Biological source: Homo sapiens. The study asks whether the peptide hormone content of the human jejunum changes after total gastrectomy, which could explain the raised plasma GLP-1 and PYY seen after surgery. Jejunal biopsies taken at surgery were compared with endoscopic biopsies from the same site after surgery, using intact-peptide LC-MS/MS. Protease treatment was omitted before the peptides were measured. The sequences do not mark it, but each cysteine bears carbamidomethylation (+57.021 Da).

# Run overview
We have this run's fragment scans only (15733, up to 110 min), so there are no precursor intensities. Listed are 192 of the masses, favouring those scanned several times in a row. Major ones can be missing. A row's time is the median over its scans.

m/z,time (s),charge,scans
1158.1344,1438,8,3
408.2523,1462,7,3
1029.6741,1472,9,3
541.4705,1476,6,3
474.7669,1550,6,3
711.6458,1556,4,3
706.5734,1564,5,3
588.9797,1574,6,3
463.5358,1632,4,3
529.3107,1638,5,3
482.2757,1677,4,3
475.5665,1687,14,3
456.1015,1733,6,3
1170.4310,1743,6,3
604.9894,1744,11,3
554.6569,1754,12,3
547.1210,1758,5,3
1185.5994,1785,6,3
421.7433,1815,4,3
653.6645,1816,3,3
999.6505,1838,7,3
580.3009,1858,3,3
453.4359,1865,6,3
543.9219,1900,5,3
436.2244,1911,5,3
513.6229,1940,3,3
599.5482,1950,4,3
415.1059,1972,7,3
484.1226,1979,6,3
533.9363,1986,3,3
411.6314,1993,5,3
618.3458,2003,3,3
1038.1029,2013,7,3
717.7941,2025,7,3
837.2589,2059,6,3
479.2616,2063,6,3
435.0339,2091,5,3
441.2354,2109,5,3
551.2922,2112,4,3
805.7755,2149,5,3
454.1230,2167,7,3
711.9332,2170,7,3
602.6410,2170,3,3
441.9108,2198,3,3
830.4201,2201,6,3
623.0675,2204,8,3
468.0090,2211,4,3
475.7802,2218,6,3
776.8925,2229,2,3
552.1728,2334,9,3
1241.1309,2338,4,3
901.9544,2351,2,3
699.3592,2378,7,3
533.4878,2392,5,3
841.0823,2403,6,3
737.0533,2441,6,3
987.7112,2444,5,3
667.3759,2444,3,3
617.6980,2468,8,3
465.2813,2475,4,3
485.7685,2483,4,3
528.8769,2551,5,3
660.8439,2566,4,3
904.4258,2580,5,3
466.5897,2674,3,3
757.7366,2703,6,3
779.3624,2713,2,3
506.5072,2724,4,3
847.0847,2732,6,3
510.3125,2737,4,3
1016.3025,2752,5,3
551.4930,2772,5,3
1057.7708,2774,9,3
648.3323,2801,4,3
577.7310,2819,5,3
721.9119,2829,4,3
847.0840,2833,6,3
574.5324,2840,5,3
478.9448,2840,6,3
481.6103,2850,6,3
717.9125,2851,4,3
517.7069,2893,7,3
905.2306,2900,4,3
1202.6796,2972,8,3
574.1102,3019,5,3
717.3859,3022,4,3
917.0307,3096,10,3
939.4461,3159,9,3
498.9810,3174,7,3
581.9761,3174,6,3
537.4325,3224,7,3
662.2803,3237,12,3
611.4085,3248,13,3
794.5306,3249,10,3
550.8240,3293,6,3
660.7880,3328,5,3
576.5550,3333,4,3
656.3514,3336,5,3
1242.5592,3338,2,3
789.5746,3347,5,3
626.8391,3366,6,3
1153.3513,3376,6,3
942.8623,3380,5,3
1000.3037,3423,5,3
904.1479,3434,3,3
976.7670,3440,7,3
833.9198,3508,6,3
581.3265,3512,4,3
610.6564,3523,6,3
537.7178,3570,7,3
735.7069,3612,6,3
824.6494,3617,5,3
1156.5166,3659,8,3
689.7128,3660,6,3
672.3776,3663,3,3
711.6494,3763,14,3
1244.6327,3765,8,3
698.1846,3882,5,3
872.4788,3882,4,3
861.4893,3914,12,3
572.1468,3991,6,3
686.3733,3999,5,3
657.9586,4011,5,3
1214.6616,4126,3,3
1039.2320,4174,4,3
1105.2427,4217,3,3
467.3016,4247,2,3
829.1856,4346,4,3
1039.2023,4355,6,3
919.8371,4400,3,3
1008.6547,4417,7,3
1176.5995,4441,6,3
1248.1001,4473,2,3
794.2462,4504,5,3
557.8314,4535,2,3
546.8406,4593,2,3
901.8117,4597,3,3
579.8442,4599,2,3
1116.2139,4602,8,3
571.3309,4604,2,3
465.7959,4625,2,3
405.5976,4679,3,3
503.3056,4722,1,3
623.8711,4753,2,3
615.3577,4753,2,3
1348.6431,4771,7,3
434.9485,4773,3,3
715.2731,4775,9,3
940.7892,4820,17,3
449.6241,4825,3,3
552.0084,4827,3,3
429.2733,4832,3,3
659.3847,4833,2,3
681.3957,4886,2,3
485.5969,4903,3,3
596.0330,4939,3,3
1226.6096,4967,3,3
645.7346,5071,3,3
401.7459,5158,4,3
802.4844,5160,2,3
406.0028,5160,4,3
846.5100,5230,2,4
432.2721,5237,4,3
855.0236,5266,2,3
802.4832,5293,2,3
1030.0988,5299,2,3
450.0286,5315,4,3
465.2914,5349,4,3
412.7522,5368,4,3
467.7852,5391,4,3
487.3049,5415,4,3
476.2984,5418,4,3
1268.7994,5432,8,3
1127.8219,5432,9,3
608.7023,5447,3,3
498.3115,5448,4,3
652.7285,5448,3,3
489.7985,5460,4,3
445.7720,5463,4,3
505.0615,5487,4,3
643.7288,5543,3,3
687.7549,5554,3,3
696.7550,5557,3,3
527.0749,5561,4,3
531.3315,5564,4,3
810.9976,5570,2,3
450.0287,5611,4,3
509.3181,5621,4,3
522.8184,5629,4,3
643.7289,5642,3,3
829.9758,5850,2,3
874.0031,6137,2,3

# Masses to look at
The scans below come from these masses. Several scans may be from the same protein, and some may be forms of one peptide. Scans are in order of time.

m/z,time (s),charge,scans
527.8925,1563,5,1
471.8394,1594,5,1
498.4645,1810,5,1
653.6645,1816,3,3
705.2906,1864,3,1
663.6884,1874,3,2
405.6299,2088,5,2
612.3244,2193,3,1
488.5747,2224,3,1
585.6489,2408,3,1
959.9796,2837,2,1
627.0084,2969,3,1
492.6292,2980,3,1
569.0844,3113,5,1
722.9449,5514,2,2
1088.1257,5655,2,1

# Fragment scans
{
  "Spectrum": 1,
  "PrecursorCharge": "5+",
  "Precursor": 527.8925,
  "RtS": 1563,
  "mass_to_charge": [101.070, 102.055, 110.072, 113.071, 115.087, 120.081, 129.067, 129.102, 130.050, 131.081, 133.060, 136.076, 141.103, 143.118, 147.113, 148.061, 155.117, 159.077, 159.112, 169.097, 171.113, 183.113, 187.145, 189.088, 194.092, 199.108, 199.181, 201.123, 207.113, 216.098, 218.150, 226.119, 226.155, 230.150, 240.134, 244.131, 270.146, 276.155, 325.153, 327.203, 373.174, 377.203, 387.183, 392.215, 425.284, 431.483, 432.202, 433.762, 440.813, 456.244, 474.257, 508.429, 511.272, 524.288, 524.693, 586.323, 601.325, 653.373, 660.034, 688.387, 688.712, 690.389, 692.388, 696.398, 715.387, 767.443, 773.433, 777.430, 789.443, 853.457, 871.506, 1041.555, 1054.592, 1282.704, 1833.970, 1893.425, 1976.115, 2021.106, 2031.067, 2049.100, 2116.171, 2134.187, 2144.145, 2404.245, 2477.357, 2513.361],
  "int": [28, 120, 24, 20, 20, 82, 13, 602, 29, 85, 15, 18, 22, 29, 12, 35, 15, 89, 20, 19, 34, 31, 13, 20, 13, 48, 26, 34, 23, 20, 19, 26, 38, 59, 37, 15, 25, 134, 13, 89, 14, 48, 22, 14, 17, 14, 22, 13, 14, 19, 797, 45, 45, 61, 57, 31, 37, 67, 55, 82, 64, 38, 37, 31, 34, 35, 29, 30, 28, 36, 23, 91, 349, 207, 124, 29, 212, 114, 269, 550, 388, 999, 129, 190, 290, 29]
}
Suggested sequence: ASFDKAKLKKTETQEKNTLPTKE (99%)
Source protein: Thymosin beta-10 (TMSB10, P63313)
Interpreted peaks:
101.070,Imm-Q
102.055,Imm-E
120.081,Imm-F
130.050,y(1)-H2O
131.081,a(2)
148.061,y(1)
159.077,b(2)
171.113,int(PT-CO)
199.108,int(PT)
216.098,int(NT)
230.150,int(KT)
244.131,int(DK)
276.155,y(2)
327.203,int(PTK)
377.203,y(3)
456.244,y(4)-H2O
474.257,y(4)
524.288,precursor-H2O(5+)
688.387,y(6)
696.398,y(18)(3+)
777.430,y(20)(3+)
853.457,b(15)(2+)
1041.555,y(9)-H2O
1282.704,y(22)(2+)
2021.106,a(18)
2031.067,b(18)-H2O
2049.100,b(18)
2144.145,b(19)-H2O
2477.357,y(21)

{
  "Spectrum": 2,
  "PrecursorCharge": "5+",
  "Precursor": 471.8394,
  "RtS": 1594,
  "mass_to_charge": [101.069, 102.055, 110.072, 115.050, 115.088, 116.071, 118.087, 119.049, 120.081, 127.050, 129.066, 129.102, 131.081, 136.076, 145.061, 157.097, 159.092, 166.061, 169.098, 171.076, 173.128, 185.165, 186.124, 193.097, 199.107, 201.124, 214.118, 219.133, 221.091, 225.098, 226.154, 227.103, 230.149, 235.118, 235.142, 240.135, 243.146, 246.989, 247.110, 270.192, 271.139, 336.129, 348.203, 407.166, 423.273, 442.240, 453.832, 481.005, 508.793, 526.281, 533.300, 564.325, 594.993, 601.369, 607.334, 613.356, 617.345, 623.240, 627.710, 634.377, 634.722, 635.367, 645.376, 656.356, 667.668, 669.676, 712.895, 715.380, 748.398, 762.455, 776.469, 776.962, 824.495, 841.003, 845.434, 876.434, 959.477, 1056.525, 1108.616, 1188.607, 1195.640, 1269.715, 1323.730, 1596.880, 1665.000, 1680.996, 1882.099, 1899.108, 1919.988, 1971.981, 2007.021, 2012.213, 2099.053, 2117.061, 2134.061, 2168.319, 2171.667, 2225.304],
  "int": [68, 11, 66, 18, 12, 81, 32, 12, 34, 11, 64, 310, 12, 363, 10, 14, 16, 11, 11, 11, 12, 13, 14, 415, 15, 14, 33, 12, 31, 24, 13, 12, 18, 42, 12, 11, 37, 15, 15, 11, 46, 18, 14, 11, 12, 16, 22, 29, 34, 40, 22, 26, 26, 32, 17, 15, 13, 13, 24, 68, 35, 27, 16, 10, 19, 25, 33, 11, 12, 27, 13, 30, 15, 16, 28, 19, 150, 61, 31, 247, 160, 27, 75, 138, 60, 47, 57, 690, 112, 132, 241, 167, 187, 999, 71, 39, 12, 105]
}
Suggested sequence: GYQSHADTATKSGSTTKNRFVV (99%)
Source protein: Eukaryotic translation initiation factor 4E (EIF4E, P06730)
Interpreted peaks:
101.069,Imm-Q
110.072,Imm-H
118.087,y(1)
120.081,Imm-F
127.050,int(SG-H2O)
136.076,Imm-Y
145.061,int(SG)
193.097,a(2)
221.091,b(2)
225.098,int(SH)
230.149,int(TK)
243.146,int(KN)
594.993,y(17)(3+)
617.345,y(5)-NH3
634.377,y(5)
669.676,y(19)(3+)
712.895,y(13)(2+)
762.455,y(6)
1108.616,y(10)
1195.640,y(11)
1323.730,y(12)
1596.880,y(15)
1919.988,y(18)
2007.021,y(19)
2117.061,y(20)-H2O

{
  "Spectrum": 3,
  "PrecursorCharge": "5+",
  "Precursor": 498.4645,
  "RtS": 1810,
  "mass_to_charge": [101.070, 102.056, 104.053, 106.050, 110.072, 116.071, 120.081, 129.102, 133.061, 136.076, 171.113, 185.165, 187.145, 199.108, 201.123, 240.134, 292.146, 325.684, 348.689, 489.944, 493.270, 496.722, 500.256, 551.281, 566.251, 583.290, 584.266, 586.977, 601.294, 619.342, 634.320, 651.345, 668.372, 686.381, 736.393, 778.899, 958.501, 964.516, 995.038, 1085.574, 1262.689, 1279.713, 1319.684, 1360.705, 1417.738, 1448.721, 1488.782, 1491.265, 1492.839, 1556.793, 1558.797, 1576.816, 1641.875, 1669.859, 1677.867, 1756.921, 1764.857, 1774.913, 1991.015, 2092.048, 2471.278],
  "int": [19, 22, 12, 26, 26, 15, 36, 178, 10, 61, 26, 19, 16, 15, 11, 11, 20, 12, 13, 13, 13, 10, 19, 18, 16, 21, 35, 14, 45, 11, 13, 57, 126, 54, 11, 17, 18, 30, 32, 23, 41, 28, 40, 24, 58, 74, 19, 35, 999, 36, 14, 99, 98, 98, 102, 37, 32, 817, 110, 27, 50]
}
Suggested sequence: QEKNTLPTKETIEQEKRSEIS (90%)
Source protein: Thymosin beta-10 (TMSB10, P63313)
Interpreted peaks:
101.070,a(1)
102.056,Imm-E
106.050,y(1)
201.123,y(2)-H2O
292.146,b(5)-H2O(2+)
348.689,b(6)-H2O(2+)
583.290,b(5)-H2O
584.266,b(5)-NH3
601.294,b(5)
651.345,y(11)-H2O(2+)
958.501,y(8)-H2O
995.038,y(17)(2+)
1319.684,y(11)
1448.721,y(12)
1558.797,y(13)-H2O
1576.816,y(13)
1677.867,y(14)
1756.921,y(15)-H2O
1774.913,y(15)

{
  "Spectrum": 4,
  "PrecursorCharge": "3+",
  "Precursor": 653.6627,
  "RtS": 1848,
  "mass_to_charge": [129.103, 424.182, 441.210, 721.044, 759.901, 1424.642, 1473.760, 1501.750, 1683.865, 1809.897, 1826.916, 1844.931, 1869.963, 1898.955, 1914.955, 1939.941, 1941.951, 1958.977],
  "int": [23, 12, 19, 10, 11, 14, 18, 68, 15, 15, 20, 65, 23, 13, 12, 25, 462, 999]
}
Suggested sequence: (ac)-SETSRTAFGGRRAVPPNN (60%) or something unlisted (40%)
Source protein: Coagulation factor XIII A chain (F13A1, P00488), if the peptide is right
Interpreted peaks:
424.182,y(4)-NH3
441.210,y(4)
759.901,b(14)(2+)
1501.750,b(14)-NH3
1683.865,y(16)-NH3
1809.897,b(17)-NH3
1826.916,b(17)
1958.977,precursor

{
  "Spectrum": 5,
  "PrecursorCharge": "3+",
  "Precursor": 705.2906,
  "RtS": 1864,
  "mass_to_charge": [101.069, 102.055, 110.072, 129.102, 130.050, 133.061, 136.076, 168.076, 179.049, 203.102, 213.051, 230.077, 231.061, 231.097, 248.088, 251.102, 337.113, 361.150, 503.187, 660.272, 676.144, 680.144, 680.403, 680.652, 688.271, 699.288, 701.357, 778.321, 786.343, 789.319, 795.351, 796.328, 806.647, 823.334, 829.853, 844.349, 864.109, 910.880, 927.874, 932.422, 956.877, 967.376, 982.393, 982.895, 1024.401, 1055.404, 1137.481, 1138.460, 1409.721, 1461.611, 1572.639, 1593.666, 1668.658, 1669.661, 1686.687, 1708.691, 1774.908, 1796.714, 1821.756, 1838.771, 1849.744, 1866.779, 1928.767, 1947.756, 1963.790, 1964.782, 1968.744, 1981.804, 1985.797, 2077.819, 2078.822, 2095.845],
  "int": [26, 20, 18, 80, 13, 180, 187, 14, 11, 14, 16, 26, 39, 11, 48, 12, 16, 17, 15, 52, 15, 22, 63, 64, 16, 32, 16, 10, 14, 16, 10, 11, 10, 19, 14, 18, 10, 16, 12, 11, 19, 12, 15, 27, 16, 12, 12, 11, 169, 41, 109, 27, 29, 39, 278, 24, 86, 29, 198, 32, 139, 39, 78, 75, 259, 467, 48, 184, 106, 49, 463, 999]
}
Suggested sequence: QGGYDRYSGGNYRDNYDN (90%)
Source protein: RNA-binding protein 3 (RBM3, P98179)
Interpreted peaks:
133.061,y(1)
136.076,Imm-Y
168.076,b(2)-H2O
230.077,y(2)-H2O
231.061,y(2)-NH3
248.088,y(2)
251.102,int(YS)
503.187,b(5)-H2O
660.272,b(6)-NH3
699.288,precursor-H2O(3+)
786.343,b(14)-H2O(2+)
796.328,y(6)
823.334,b(7)-NH3
927.874,y(15)-NH3(2+)
982.393,b(17)-H2O(2+)
982.895,b(17)-NH3(2+)
1024.401,b(10)-NH3
1137.481,b(11)-H2O
1138.460,b(11)-NH3
1572.639,b(14)-NH3
1593.666,y(13)
1686.687,b(15)-NH3
1708.691,y(14)
1838.771,a(16)
1849.744,b(16)-NH3
1866.779,b(16)
1928.767,y(16)
1963.790,b(17)-H2O
1964.782,b(17)-NH3
1981.804,b(17)
1985.797,y(17)

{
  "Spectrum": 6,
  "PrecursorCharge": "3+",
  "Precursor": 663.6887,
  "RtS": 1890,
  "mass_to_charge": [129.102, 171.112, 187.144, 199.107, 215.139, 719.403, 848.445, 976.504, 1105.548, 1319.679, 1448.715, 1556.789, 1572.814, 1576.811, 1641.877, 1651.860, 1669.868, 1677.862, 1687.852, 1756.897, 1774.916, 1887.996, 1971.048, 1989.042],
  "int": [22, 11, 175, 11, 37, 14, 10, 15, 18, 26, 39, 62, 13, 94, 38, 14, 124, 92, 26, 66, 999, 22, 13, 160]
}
Against scan 3, this peptide measures about 499.24 Da lighter. Shared peaks include that scan's y(11), y(12), y(13), y(14) and y(15).
Suggested sequence: TLPTKETIEQEKRSEIS (99%)
Source protein: Thymosin beta-10 (TMSB10, P63313)
Interpreted peaks:
171.112,int(PT-CO)
187.144,a(2)
199.107,int(PT)
215.139,b(2)
719.403,y(6)
848.445,y(7)
976.504,y(8)
1105.548,y(9)
1319.679,y(11)
1448.715,y(12)
1576.811,y(13)
1641.877,b(14)
1677.862,y(14)
1756.897,y(15)-H2O
1774.916,y(15)
1887.996,y(16)
1989.042,precursor

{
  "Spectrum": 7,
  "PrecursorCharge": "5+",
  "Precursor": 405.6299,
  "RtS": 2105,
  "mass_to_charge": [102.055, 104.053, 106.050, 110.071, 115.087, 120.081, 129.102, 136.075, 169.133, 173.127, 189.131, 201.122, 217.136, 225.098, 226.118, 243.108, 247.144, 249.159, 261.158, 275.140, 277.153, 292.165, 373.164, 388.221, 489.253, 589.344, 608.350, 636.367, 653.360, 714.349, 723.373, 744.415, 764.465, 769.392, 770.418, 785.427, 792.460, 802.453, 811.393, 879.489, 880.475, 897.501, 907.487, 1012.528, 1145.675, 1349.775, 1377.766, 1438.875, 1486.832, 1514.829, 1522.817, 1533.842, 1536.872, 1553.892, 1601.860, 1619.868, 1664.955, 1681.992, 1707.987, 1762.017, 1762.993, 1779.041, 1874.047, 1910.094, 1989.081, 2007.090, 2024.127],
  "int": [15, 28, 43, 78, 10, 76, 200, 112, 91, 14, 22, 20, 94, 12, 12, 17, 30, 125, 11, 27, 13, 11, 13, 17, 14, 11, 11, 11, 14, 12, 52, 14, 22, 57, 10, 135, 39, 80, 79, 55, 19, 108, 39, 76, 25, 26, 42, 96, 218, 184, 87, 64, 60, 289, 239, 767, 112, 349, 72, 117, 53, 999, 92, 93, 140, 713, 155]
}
Suggested sequence: KYIPSRGPLDKWRALHS (99%)
Source protein: Large ribosomal subunit protein uL16 (RPL10, P27635)
Interpreted peaks:
106.050,y(1)
110.071,Imm-H
136.075,Imm-Y
225.098,y(2)-H2O
243.108,y(2)
275.140,b(2)-NH3
292.165,b(2)
388.221,b(3)-NH3
608.350,int(PSRGPL)
785.427,b(7)-NH3
802.453,b(7)
879.489,y(7)-H2O
880.475,y(7)-NH3
897.501,y(7)
1012.528,y(8)
1522.817,y(13)
1601.860,y(14)-H2O
1619.868,y(14)

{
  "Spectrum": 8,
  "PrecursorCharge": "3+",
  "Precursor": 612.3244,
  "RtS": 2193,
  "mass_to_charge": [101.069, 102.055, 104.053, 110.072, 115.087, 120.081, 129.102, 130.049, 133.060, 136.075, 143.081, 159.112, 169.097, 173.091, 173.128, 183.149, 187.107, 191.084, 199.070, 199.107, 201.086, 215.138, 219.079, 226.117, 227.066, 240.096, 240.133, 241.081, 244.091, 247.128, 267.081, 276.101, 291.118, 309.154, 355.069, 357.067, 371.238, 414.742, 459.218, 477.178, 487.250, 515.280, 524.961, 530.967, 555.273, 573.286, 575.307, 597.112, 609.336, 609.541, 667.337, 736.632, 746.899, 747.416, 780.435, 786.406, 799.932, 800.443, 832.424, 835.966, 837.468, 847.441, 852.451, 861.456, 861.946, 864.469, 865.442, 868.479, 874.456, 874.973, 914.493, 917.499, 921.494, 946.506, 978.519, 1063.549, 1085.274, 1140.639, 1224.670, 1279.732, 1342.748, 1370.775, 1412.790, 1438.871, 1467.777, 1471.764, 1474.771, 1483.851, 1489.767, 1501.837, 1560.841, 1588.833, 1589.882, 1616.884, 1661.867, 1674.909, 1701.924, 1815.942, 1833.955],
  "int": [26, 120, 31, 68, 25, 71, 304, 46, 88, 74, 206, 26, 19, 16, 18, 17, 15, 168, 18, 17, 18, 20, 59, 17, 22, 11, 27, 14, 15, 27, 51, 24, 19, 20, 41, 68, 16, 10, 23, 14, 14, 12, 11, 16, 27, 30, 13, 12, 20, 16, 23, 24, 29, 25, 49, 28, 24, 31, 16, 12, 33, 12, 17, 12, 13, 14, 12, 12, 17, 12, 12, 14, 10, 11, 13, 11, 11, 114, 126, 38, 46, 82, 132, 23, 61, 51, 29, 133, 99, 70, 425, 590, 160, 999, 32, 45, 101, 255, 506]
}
Suggested sequence: SMGFGAERKIRQAGVID (90%)
Source protein: Cold shock domain-containing protein E1 (CSDE1, O75534)
Interpreted peaks:
102.055,Imm-E
104.053,Imm-M
120.081,Imm-F
191.084,a(2)
219.079,b(2)
247.128,y(2)
276.101,b(3)
780.435,y(14)(2+)
786.406,b(15)-NH3(2+)
1412.790,y(13)
1471.764,b(14)-H2O
1489.767,b(14)
1560.841,a(15)
1588.833,b(15)
1616.884,y(15)
1701.924,b(16)

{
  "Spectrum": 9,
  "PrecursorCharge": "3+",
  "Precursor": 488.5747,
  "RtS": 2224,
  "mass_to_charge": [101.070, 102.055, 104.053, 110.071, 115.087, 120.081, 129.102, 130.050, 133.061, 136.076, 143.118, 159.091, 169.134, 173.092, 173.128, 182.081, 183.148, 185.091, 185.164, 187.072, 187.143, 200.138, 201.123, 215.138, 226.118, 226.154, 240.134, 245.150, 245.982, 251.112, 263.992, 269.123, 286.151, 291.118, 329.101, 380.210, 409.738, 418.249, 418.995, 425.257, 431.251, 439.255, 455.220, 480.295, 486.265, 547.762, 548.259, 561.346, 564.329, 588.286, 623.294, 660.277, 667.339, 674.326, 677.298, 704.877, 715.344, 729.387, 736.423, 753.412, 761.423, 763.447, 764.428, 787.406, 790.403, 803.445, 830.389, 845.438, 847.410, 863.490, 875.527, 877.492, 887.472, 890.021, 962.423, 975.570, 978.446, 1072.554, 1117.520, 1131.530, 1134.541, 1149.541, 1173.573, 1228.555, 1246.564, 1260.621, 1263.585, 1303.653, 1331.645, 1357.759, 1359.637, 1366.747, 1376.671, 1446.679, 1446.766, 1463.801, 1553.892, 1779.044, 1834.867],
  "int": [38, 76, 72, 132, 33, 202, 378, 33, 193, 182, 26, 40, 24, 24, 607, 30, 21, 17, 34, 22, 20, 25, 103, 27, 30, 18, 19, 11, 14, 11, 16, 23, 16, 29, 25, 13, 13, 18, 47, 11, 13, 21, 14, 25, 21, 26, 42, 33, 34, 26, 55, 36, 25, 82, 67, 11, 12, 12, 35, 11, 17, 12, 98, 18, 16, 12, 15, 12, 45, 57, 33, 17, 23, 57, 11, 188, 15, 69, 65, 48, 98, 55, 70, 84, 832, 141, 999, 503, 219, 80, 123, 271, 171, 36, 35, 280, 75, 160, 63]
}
Suggested sequence: SLERMGLERMGAN (99%)
Source protein: Heterogeneous nuclear ribonucleoprotein M (HNRNPM, P52272)
Interpreted peaks:
102.055,Imm-E
104.053,Imm-M
133.061,y(1)
173.128,a(2)
187.072,y(2)-NH3
201.123,b(2)
286.151,int(ER)
486.265,b(4)
548.259,y(5)
623.294,y(11)-H2O(2+)
660.277,y(6)-NH3
674.326,b(6)
677.298,y(6)
787.406,b(7)
830.389,y(8)-NH3
847.410,y(8)
978.446,y(9)
1072.554,b(9)
1117.520,y(10)-NH3
1134.541,y(10)
1246.564,y(11)-NH3
1260.621,b(11)
1263.585,y(11)
1303.653,a(12)
1331.645,b(12)
1359.637,y(12)-NH3
1376.671,y(12)

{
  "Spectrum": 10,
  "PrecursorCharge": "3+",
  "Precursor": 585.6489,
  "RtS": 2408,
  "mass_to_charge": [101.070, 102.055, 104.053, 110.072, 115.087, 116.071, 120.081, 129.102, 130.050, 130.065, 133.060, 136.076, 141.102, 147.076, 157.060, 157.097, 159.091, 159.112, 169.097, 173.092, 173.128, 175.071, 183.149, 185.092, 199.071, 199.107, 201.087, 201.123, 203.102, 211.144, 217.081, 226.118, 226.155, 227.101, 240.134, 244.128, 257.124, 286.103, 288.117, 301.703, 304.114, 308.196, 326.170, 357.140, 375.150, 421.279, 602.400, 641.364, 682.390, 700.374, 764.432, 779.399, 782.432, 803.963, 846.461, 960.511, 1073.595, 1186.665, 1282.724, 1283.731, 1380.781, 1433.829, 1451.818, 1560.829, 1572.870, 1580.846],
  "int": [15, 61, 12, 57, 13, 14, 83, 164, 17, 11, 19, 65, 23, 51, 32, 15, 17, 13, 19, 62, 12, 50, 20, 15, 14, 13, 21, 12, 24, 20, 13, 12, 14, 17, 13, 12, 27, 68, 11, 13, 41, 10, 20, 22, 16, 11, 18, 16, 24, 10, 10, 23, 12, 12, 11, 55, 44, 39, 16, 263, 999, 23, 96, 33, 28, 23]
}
Suggested sequence: SSEAPPLINEDVKRTV (99%)
Source protein: Dolichyl-diphosphooligosaccharide--protein glycosyltransferase subunit 1 (RPN1, P04843)
Interpreted peaks:
102.055,Imm-E
141.102,int(AP-CO)
147.076,a(2)
157.060,b(2)-H2O
169.097,int(AP)
173.092,int(EA-CO)
175.071,b(2)
183.149,int(PL-CO)
199.071,int(SE-H2O)
201.087,int(EA)
201.123,y(2)-H2O
211.144,int(PL)
217.081,int(SE)
286.103,b(3)-H2O
288.117,int(SEA)
301.703,y(5)(2+)
304.114,b(3)
308.196,int(PPL)
357.140,b(4)-H2O
375.150,b(4)
421.279,int(PPLI)
602.400,y(5)
682.390,y(12)-NH3(2+)
846.461,y(7)
960.511,y(8)
1073.595,y(9)
1283.731,y(11)
1380.781,y(12)
1451.818,y(13)

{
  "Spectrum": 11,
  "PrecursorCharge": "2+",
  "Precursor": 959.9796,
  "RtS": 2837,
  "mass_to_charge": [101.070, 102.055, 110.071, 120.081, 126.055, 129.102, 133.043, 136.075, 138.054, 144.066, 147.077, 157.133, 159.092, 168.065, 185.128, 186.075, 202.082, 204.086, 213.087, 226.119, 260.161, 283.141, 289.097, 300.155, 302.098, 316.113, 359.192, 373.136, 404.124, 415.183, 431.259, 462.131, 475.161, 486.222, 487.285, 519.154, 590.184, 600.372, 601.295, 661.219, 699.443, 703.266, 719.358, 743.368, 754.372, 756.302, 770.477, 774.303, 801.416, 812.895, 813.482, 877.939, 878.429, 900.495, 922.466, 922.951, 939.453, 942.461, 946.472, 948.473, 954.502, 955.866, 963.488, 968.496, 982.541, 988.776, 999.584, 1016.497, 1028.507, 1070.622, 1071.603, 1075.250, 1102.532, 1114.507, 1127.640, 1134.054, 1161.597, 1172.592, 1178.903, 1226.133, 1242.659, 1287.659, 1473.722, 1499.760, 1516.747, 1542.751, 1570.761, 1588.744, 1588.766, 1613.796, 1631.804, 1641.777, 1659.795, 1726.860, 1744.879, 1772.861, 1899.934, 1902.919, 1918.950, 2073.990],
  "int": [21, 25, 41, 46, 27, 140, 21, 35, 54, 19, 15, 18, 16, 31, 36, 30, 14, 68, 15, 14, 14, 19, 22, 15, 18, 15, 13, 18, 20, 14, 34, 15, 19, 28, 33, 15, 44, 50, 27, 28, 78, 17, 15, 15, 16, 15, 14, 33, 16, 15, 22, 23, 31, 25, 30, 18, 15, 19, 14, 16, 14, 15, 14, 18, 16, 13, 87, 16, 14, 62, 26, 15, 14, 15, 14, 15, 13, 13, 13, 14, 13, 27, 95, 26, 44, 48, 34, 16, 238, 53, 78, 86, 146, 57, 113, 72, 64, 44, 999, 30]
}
Suggested sequence: (ac)-TSKKLVNSVAGCADDALAG (99%)
Source protein: Triokinase/FMN cyclase (TKFC, Q3LXA3)
Interpreted peaks:
133.043,Imm-C(cam)
144.066,b(1)
147.077,y(2)
213.087,b(2)-H2O
260.161,y(3)
289.097,int(AGC)
300.155,int(DAL)
302.098,int(ADD)
359.192,b(3)
373.136,int(ADDA)
404.124,int(GCAD)
415.183,int(DDAL)
462.131,int(CADD)
487.285,b(4)
600.372,b(5)
699.443,b(6)
774.303,y(8)-H2O
813.482,b(7)
877.939,b(17)-H2O(2+)
878.429,b(17)-NH3(2+)
922.466,b(18)(2+)
999.584,b(9)
1070.622,b(10)
1127.640,b(11)
1287.659,b(12)
1473.722,b(14)
1542.751,y(16)-H2O
1570.761,b(15)-H2O
1588.766,b(15)
1631.804,a(16)
1641.777,b(16)-H2O
1659.795,b(16)
1918.950,precursor

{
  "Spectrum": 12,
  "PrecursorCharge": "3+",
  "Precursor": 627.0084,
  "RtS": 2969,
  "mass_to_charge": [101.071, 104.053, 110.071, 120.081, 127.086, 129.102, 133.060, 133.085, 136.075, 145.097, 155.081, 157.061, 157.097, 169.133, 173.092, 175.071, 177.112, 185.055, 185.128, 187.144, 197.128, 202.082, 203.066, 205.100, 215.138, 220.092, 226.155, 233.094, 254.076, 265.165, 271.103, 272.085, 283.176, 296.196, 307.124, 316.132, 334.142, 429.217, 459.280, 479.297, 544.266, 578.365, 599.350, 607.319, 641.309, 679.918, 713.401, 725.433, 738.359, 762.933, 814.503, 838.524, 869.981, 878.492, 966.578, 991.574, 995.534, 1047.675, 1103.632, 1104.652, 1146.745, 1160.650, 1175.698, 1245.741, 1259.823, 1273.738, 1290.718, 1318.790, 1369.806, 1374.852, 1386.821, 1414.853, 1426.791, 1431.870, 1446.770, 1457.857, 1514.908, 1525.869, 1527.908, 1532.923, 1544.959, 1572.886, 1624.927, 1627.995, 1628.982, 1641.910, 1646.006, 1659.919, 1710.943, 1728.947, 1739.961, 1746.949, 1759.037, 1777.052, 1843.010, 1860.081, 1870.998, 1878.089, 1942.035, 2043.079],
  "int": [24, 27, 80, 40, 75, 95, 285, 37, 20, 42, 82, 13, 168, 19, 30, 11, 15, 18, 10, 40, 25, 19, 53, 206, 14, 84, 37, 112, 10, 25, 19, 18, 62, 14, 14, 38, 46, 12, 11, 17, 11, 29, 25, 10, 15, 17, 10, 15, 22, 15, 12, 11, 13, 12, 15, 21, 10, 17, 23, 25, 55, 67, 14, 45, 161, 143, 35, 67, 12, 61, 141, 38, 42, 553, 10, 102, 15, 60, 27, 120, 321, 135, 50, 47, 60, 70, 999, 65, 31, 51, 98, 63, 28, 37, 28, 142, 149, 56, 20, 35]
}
Suggested sequence: GPKPVVFLQHGLLADSSN (99%)
Source protein: Lysosomal acid lipase/cholesteryl ester hydrolase (LIPA, P38571)
Interpreted peaks:
101.071,Imm-Q
110.071,Imm-H
120.081,Imm-F
127.086,a(2)
133.060,y(1)
133.085,b(3)-H2O(2+)
155.081,b(2)
202.082,y(2)-H2O
203.066,y(2)-NH3
220.092,y(2)
265.165,b(3)-H2O
283.176,b(3)
296.196,int(PVV)
307.124,y(3)
479.297,b(5)
578.365,b(6)
725.433,b(7)
838.524,b(8)
966.578,b(9)
1103.632,b(10)
1160.650,b(11)
1245.741,a(12)
1273.738,b(12)
1369.806,b(13)-NH3
1386.821,b(13)
1457.857,b(14)
1572.886,b(15)
1641.910,b(16)-H2O
1659.919,b(16)
1728.947,b(17)-H2O
1746.949,b(17)

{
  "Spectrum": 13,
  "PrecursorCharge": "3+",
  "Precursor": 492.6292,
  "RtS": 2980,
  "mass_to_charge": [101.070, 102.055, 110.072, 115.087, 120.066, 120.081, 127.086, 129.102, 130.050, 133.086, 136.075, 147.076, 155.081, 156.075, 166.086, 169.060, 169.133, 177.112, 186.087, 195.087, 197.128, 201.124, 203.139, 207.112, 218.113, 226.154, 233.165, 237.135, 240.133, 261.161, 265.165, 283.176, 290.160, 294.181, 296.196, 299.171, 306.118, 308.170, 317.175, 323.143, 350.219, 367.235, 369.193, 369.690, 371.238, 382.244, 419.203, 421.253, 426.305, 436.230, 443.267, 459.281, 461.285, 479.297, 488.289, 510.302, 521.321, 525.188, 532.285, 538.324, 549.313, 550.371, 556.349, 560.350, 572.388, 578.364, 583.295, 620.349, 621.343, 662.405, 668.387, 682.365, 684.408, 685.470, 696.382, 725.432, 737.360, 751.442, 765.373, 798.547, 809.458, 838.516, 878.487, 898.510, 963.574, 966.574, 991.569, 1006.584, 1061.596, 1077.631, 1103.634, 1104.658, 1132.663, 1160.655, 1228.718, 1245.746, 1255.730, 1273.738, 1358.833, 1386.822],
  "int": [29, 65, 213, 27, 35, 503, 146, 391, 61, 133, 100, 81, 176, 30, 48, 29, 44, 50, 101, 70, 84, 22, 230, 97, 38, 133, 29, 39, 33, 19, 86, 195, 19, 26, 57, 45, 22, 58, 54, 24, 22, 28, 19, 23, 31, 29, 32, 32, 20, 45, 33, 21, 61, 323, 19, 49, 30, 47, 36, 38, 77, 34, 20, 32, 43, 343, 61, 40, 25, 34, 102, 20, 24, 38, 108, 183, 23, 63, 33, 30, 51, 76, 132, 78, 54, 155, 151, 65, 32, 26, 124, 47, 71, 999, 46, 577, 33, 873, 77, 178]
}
Compared with scan 12, the neutral mass is about 403.14 Da lighter. Shared peaks include that scan's b(6), b(7), b(8), b(9), b(10), b(11), b(12) and b(13).
Suggested sequence: GPKPVVFLQHGLLA (99%)
Source protein: Lysosomal acid lipase/cholesteryl ester hydrolase (LIPA, P38571)
Interpreted peaks:
101.070,Imm-Q
110.072,Imm-H
120.081,Imm-F
127.086,a(2)
133.086,b(3)-H2O(2+)
155.081,b(2)
169.133,int(PV-CO)
195.087,int(HG)
197.128,int(PV)
203.139,y(2)
226.154,int(PK)
233.165,int(FL-CO)
261.161,int(FL)
265.165,b(3)-H2O
283.176,b(3)
296.196,int(PVV)
308.170,int(HGL)
323.143,int(QHG)
421.253,int(HGLL)
436.230,int(LQHG)
443.267,int(PVVF)
461.285,b(5)-H2O
479.297,b(5)
510.302,y(5)
550.371,a(6)
556.349,int(PVVFL)
560.350,b(6)-H2O
578.364,b(6)
684.408,int(PVVFLQ)
725.432,b(7)
751.442,y(7)
838.516,b(8)
898.510,y(8)
966.574,b(9)
1103.634,b(10)
1132.663,a(11)
1160.655,b(11)
1245.746,a(12)
1255.730,b(12)-H2O
1273.738,b(12)
1358.833,a(13)
1386.822,b(13)

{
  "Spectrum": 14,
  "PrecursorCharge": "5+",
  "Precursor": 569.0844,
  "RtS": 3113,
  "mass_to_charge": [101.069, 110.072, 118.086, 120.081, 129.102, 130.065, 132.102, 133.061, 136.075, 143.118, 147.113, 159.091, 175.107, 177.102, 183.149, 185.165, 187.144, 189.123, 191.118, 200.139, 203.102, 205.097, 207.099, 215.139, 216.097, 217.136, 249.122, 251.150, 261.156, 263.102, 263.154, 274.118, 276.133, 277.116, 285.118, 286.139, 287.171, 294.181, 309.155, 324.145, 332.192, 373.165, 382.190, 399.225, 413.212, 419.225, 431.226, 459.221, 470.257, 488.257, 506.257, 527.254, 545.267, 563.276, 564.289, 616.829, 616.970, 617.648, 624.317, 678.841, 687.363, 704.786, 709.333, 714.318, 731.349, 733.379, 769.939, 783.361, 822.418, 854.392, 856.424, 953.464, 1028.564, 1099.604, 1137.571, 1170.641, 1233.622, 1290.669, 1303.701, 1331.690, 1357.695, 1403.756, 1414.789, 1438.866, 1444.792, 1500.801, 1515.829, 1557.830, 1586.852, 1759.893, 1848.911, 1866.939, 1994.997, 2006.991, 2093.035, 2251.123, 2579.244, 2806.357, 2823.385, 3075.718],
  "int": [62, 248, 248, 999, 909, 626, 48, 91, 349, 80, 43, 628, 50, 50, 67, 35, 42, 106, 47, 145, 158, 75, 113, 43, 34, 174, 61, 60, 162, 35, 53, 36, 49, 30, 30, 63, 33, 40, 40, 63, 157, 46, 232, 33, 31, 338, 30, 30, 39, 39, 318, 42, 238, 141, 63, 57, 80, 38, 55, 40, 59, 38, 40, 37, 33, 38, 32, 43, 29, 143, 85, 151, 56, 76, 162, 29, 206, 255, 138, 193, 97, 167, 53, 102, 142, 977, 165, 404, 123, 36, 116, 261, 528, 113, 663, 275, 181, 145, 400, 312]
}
Suggested sequence: MLHWSQAVKFQKFQAFDWGSSAKN (99%)
Source protein: Lysosomal acid lipase/cholesteryl ester hydrolase (LIPA, P38571)
Interpreted peaks:
110.072,Imm-H
120.081,Imm-F
133.061,y(1)
159.091,Imm-W
217.136,a(2)
261.156,y(2)
287.171,int(SAK)
332.192,y(3)
382.190,b(3)
419.225,y(4)
506.257,y(5)
545.267,y(6)-H2O
563.276,y(6)
678.841,b(11)(2+)
731.349,y(7)-H2O
783.361,b(6)
854.392,b(7)
953.464,b(8)
1137.571,y(20)(2+)
1759.893,b(14)
2093.035,b(17)
2579.244,y(22)-H2O

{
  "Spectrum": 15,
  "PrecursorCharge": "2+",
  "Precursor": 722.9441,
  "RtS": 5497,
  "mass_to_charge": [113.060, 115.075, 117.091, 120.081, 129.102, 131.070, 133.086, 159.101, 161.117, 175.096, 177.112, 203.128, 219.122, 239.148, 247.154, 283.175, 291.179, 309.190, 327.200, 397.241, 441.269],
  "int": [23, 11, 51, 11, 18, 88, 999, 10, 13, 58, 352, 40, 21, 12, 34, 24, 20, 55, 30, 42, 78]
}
Suggested sequence: not identified

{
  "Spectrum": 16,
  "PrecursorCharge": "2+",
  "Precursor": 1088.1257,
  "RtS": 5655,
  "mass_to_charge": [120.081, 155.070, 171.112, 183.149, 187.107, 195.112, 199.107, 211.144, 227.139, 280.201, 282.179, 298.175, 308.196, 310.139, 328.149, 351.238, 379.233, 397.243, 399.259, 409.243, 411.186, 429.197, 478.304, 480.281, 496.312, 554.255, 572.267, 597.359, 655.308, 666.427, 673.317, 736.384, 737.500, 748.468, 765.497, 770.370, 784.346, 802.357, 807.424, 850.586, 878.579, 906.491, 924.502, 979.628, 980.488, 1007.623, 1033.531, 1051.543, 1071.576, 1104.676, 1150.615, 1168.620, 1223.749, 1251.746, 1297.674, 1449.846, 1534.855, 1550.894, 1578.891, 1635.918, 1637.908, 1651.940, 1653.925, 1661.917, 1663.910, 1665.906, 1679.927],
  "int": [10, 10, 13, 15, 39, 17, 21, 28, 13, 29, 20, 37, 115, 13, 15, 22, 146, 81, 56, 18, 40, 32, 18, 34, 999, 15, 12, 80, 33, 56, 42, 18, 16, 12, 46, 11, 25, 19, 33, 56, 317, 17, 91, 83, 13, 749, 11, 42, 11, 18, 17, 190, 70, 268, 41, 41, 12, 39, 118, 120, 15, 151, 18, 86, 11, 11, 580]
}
Suggested sequence: (ac)-ALAVLRVLEPFPTETPPLAV (99%)
Source protein: Peroxisomal ATPase PEX6 (PEX6, Q13608)
Interpreted peaks:
120.081,Imm-F
171.112,y(2)-H2O
183.149,int(PL-CO)
195.112,int(PP)
199.107,int(PT)
211.144,int(PL)
227.139,b(2)
282.179,int(PLA)
298.175,b(3)
308.196,int(PPL)
310.139,int(PTE-H2O)
328.149,int(PTE)
379.233,b(4)-H2O
397.243,b(4)
399.259,y(4)
409.243,int(TPPL)
429.197,int(PTET)
496.312,y(5)
572.267,int(PFPTE)
597.359,y(6)
666.427,b(6)
673.317,int(PFPTET)
737.500,a(7)
748.468,b(7)-NH3
765.497,b(7)
850.586,a(8)
878.579,b(8)
906.491,y(9)-H2O
924.502,y(9)
979.628,a(9)
1007.623,b(9)
1071.576,y(10)
1104.676,b(10)
1150.615,y(11)-H2O
1168.620,y(11)
1223.749,a(11)
1251.746,b(11)
1297.674,y(12)
1449.846,b(13)
1550.894,a(14)
1578.891,b(14)
1651.940,a(15)
1661.917,b(15)-H2O
1665.906,y(15)
1679.927,b(15)

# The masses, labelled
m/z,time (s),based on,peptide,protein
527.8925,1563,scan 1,ASFDKAKLKKTETQEKNTLPTKE,TMSB10
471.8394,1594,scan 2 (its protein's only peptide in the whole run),GYQSHADTATKSGSTTKNRFVV,EIF4E (rests on one peptide)
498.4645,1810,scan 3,QEKNTLPTKETIEQEKRSEIS,TMSB10
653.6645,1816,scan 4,(ac)-SETSRTAFGGRRAVPPNN (uncertain),"F13A1, if the peptide is right"
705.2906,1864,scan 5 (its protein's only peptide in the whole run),QGGYDRYSGGNYRDNYDN,RBM3 (rests on one peptide)
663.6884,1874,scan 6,TLPTKETIEQEKRSEIS,TMSB10
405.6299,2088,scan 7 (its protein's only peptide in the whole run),KYIPSRGPLDKWRALHS,RPL10 (rests on one peptide)
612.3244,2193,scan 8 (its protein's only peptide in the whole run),SMGFGAERKIRQAGVID,CSDE1 (rests on one peptide)
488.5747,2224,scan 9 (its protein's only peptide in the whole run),SLERMGLERMGAN,HNRNPM (rests on one peptide)
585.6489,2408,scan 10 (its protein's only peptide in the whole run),SSEAPPLINEDVKRTV,RPN1 (rests on one peptide)
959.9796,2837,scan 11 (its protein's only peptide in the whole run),(ac)-TSKKLVNSVAGCADDALAG,TKFC (rests on one peptide)
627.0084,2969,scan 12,GPKPVVFLQHGLLADSSN,LIPA
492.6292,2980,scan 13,GPKPVVFLQHGLLA,LIPA
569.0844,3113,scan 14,MLHWSQAVKFQKFQAFDWGSSAKN,LIPA
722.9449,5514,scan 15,unassigned,-
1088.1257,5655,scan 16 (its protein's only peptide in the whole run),(ac)-ALAVLRVLEPFPTETPPLAV,PEX6 (rests on one peptide)

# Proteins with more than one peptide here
- Scans 1, 3 and 6: 3 peptides of Thymosin beta-10 (TMSB10, P63313). These scans cover residues 11-44 of its 44 residues.
- Scans 12, 13 and 14: 3 peptides of Lysosomal acid lipase/cholesteryl ester hydrolase (LIPA, P38571). These scans cover residues 77-94 and 293-316 of its 399 residues.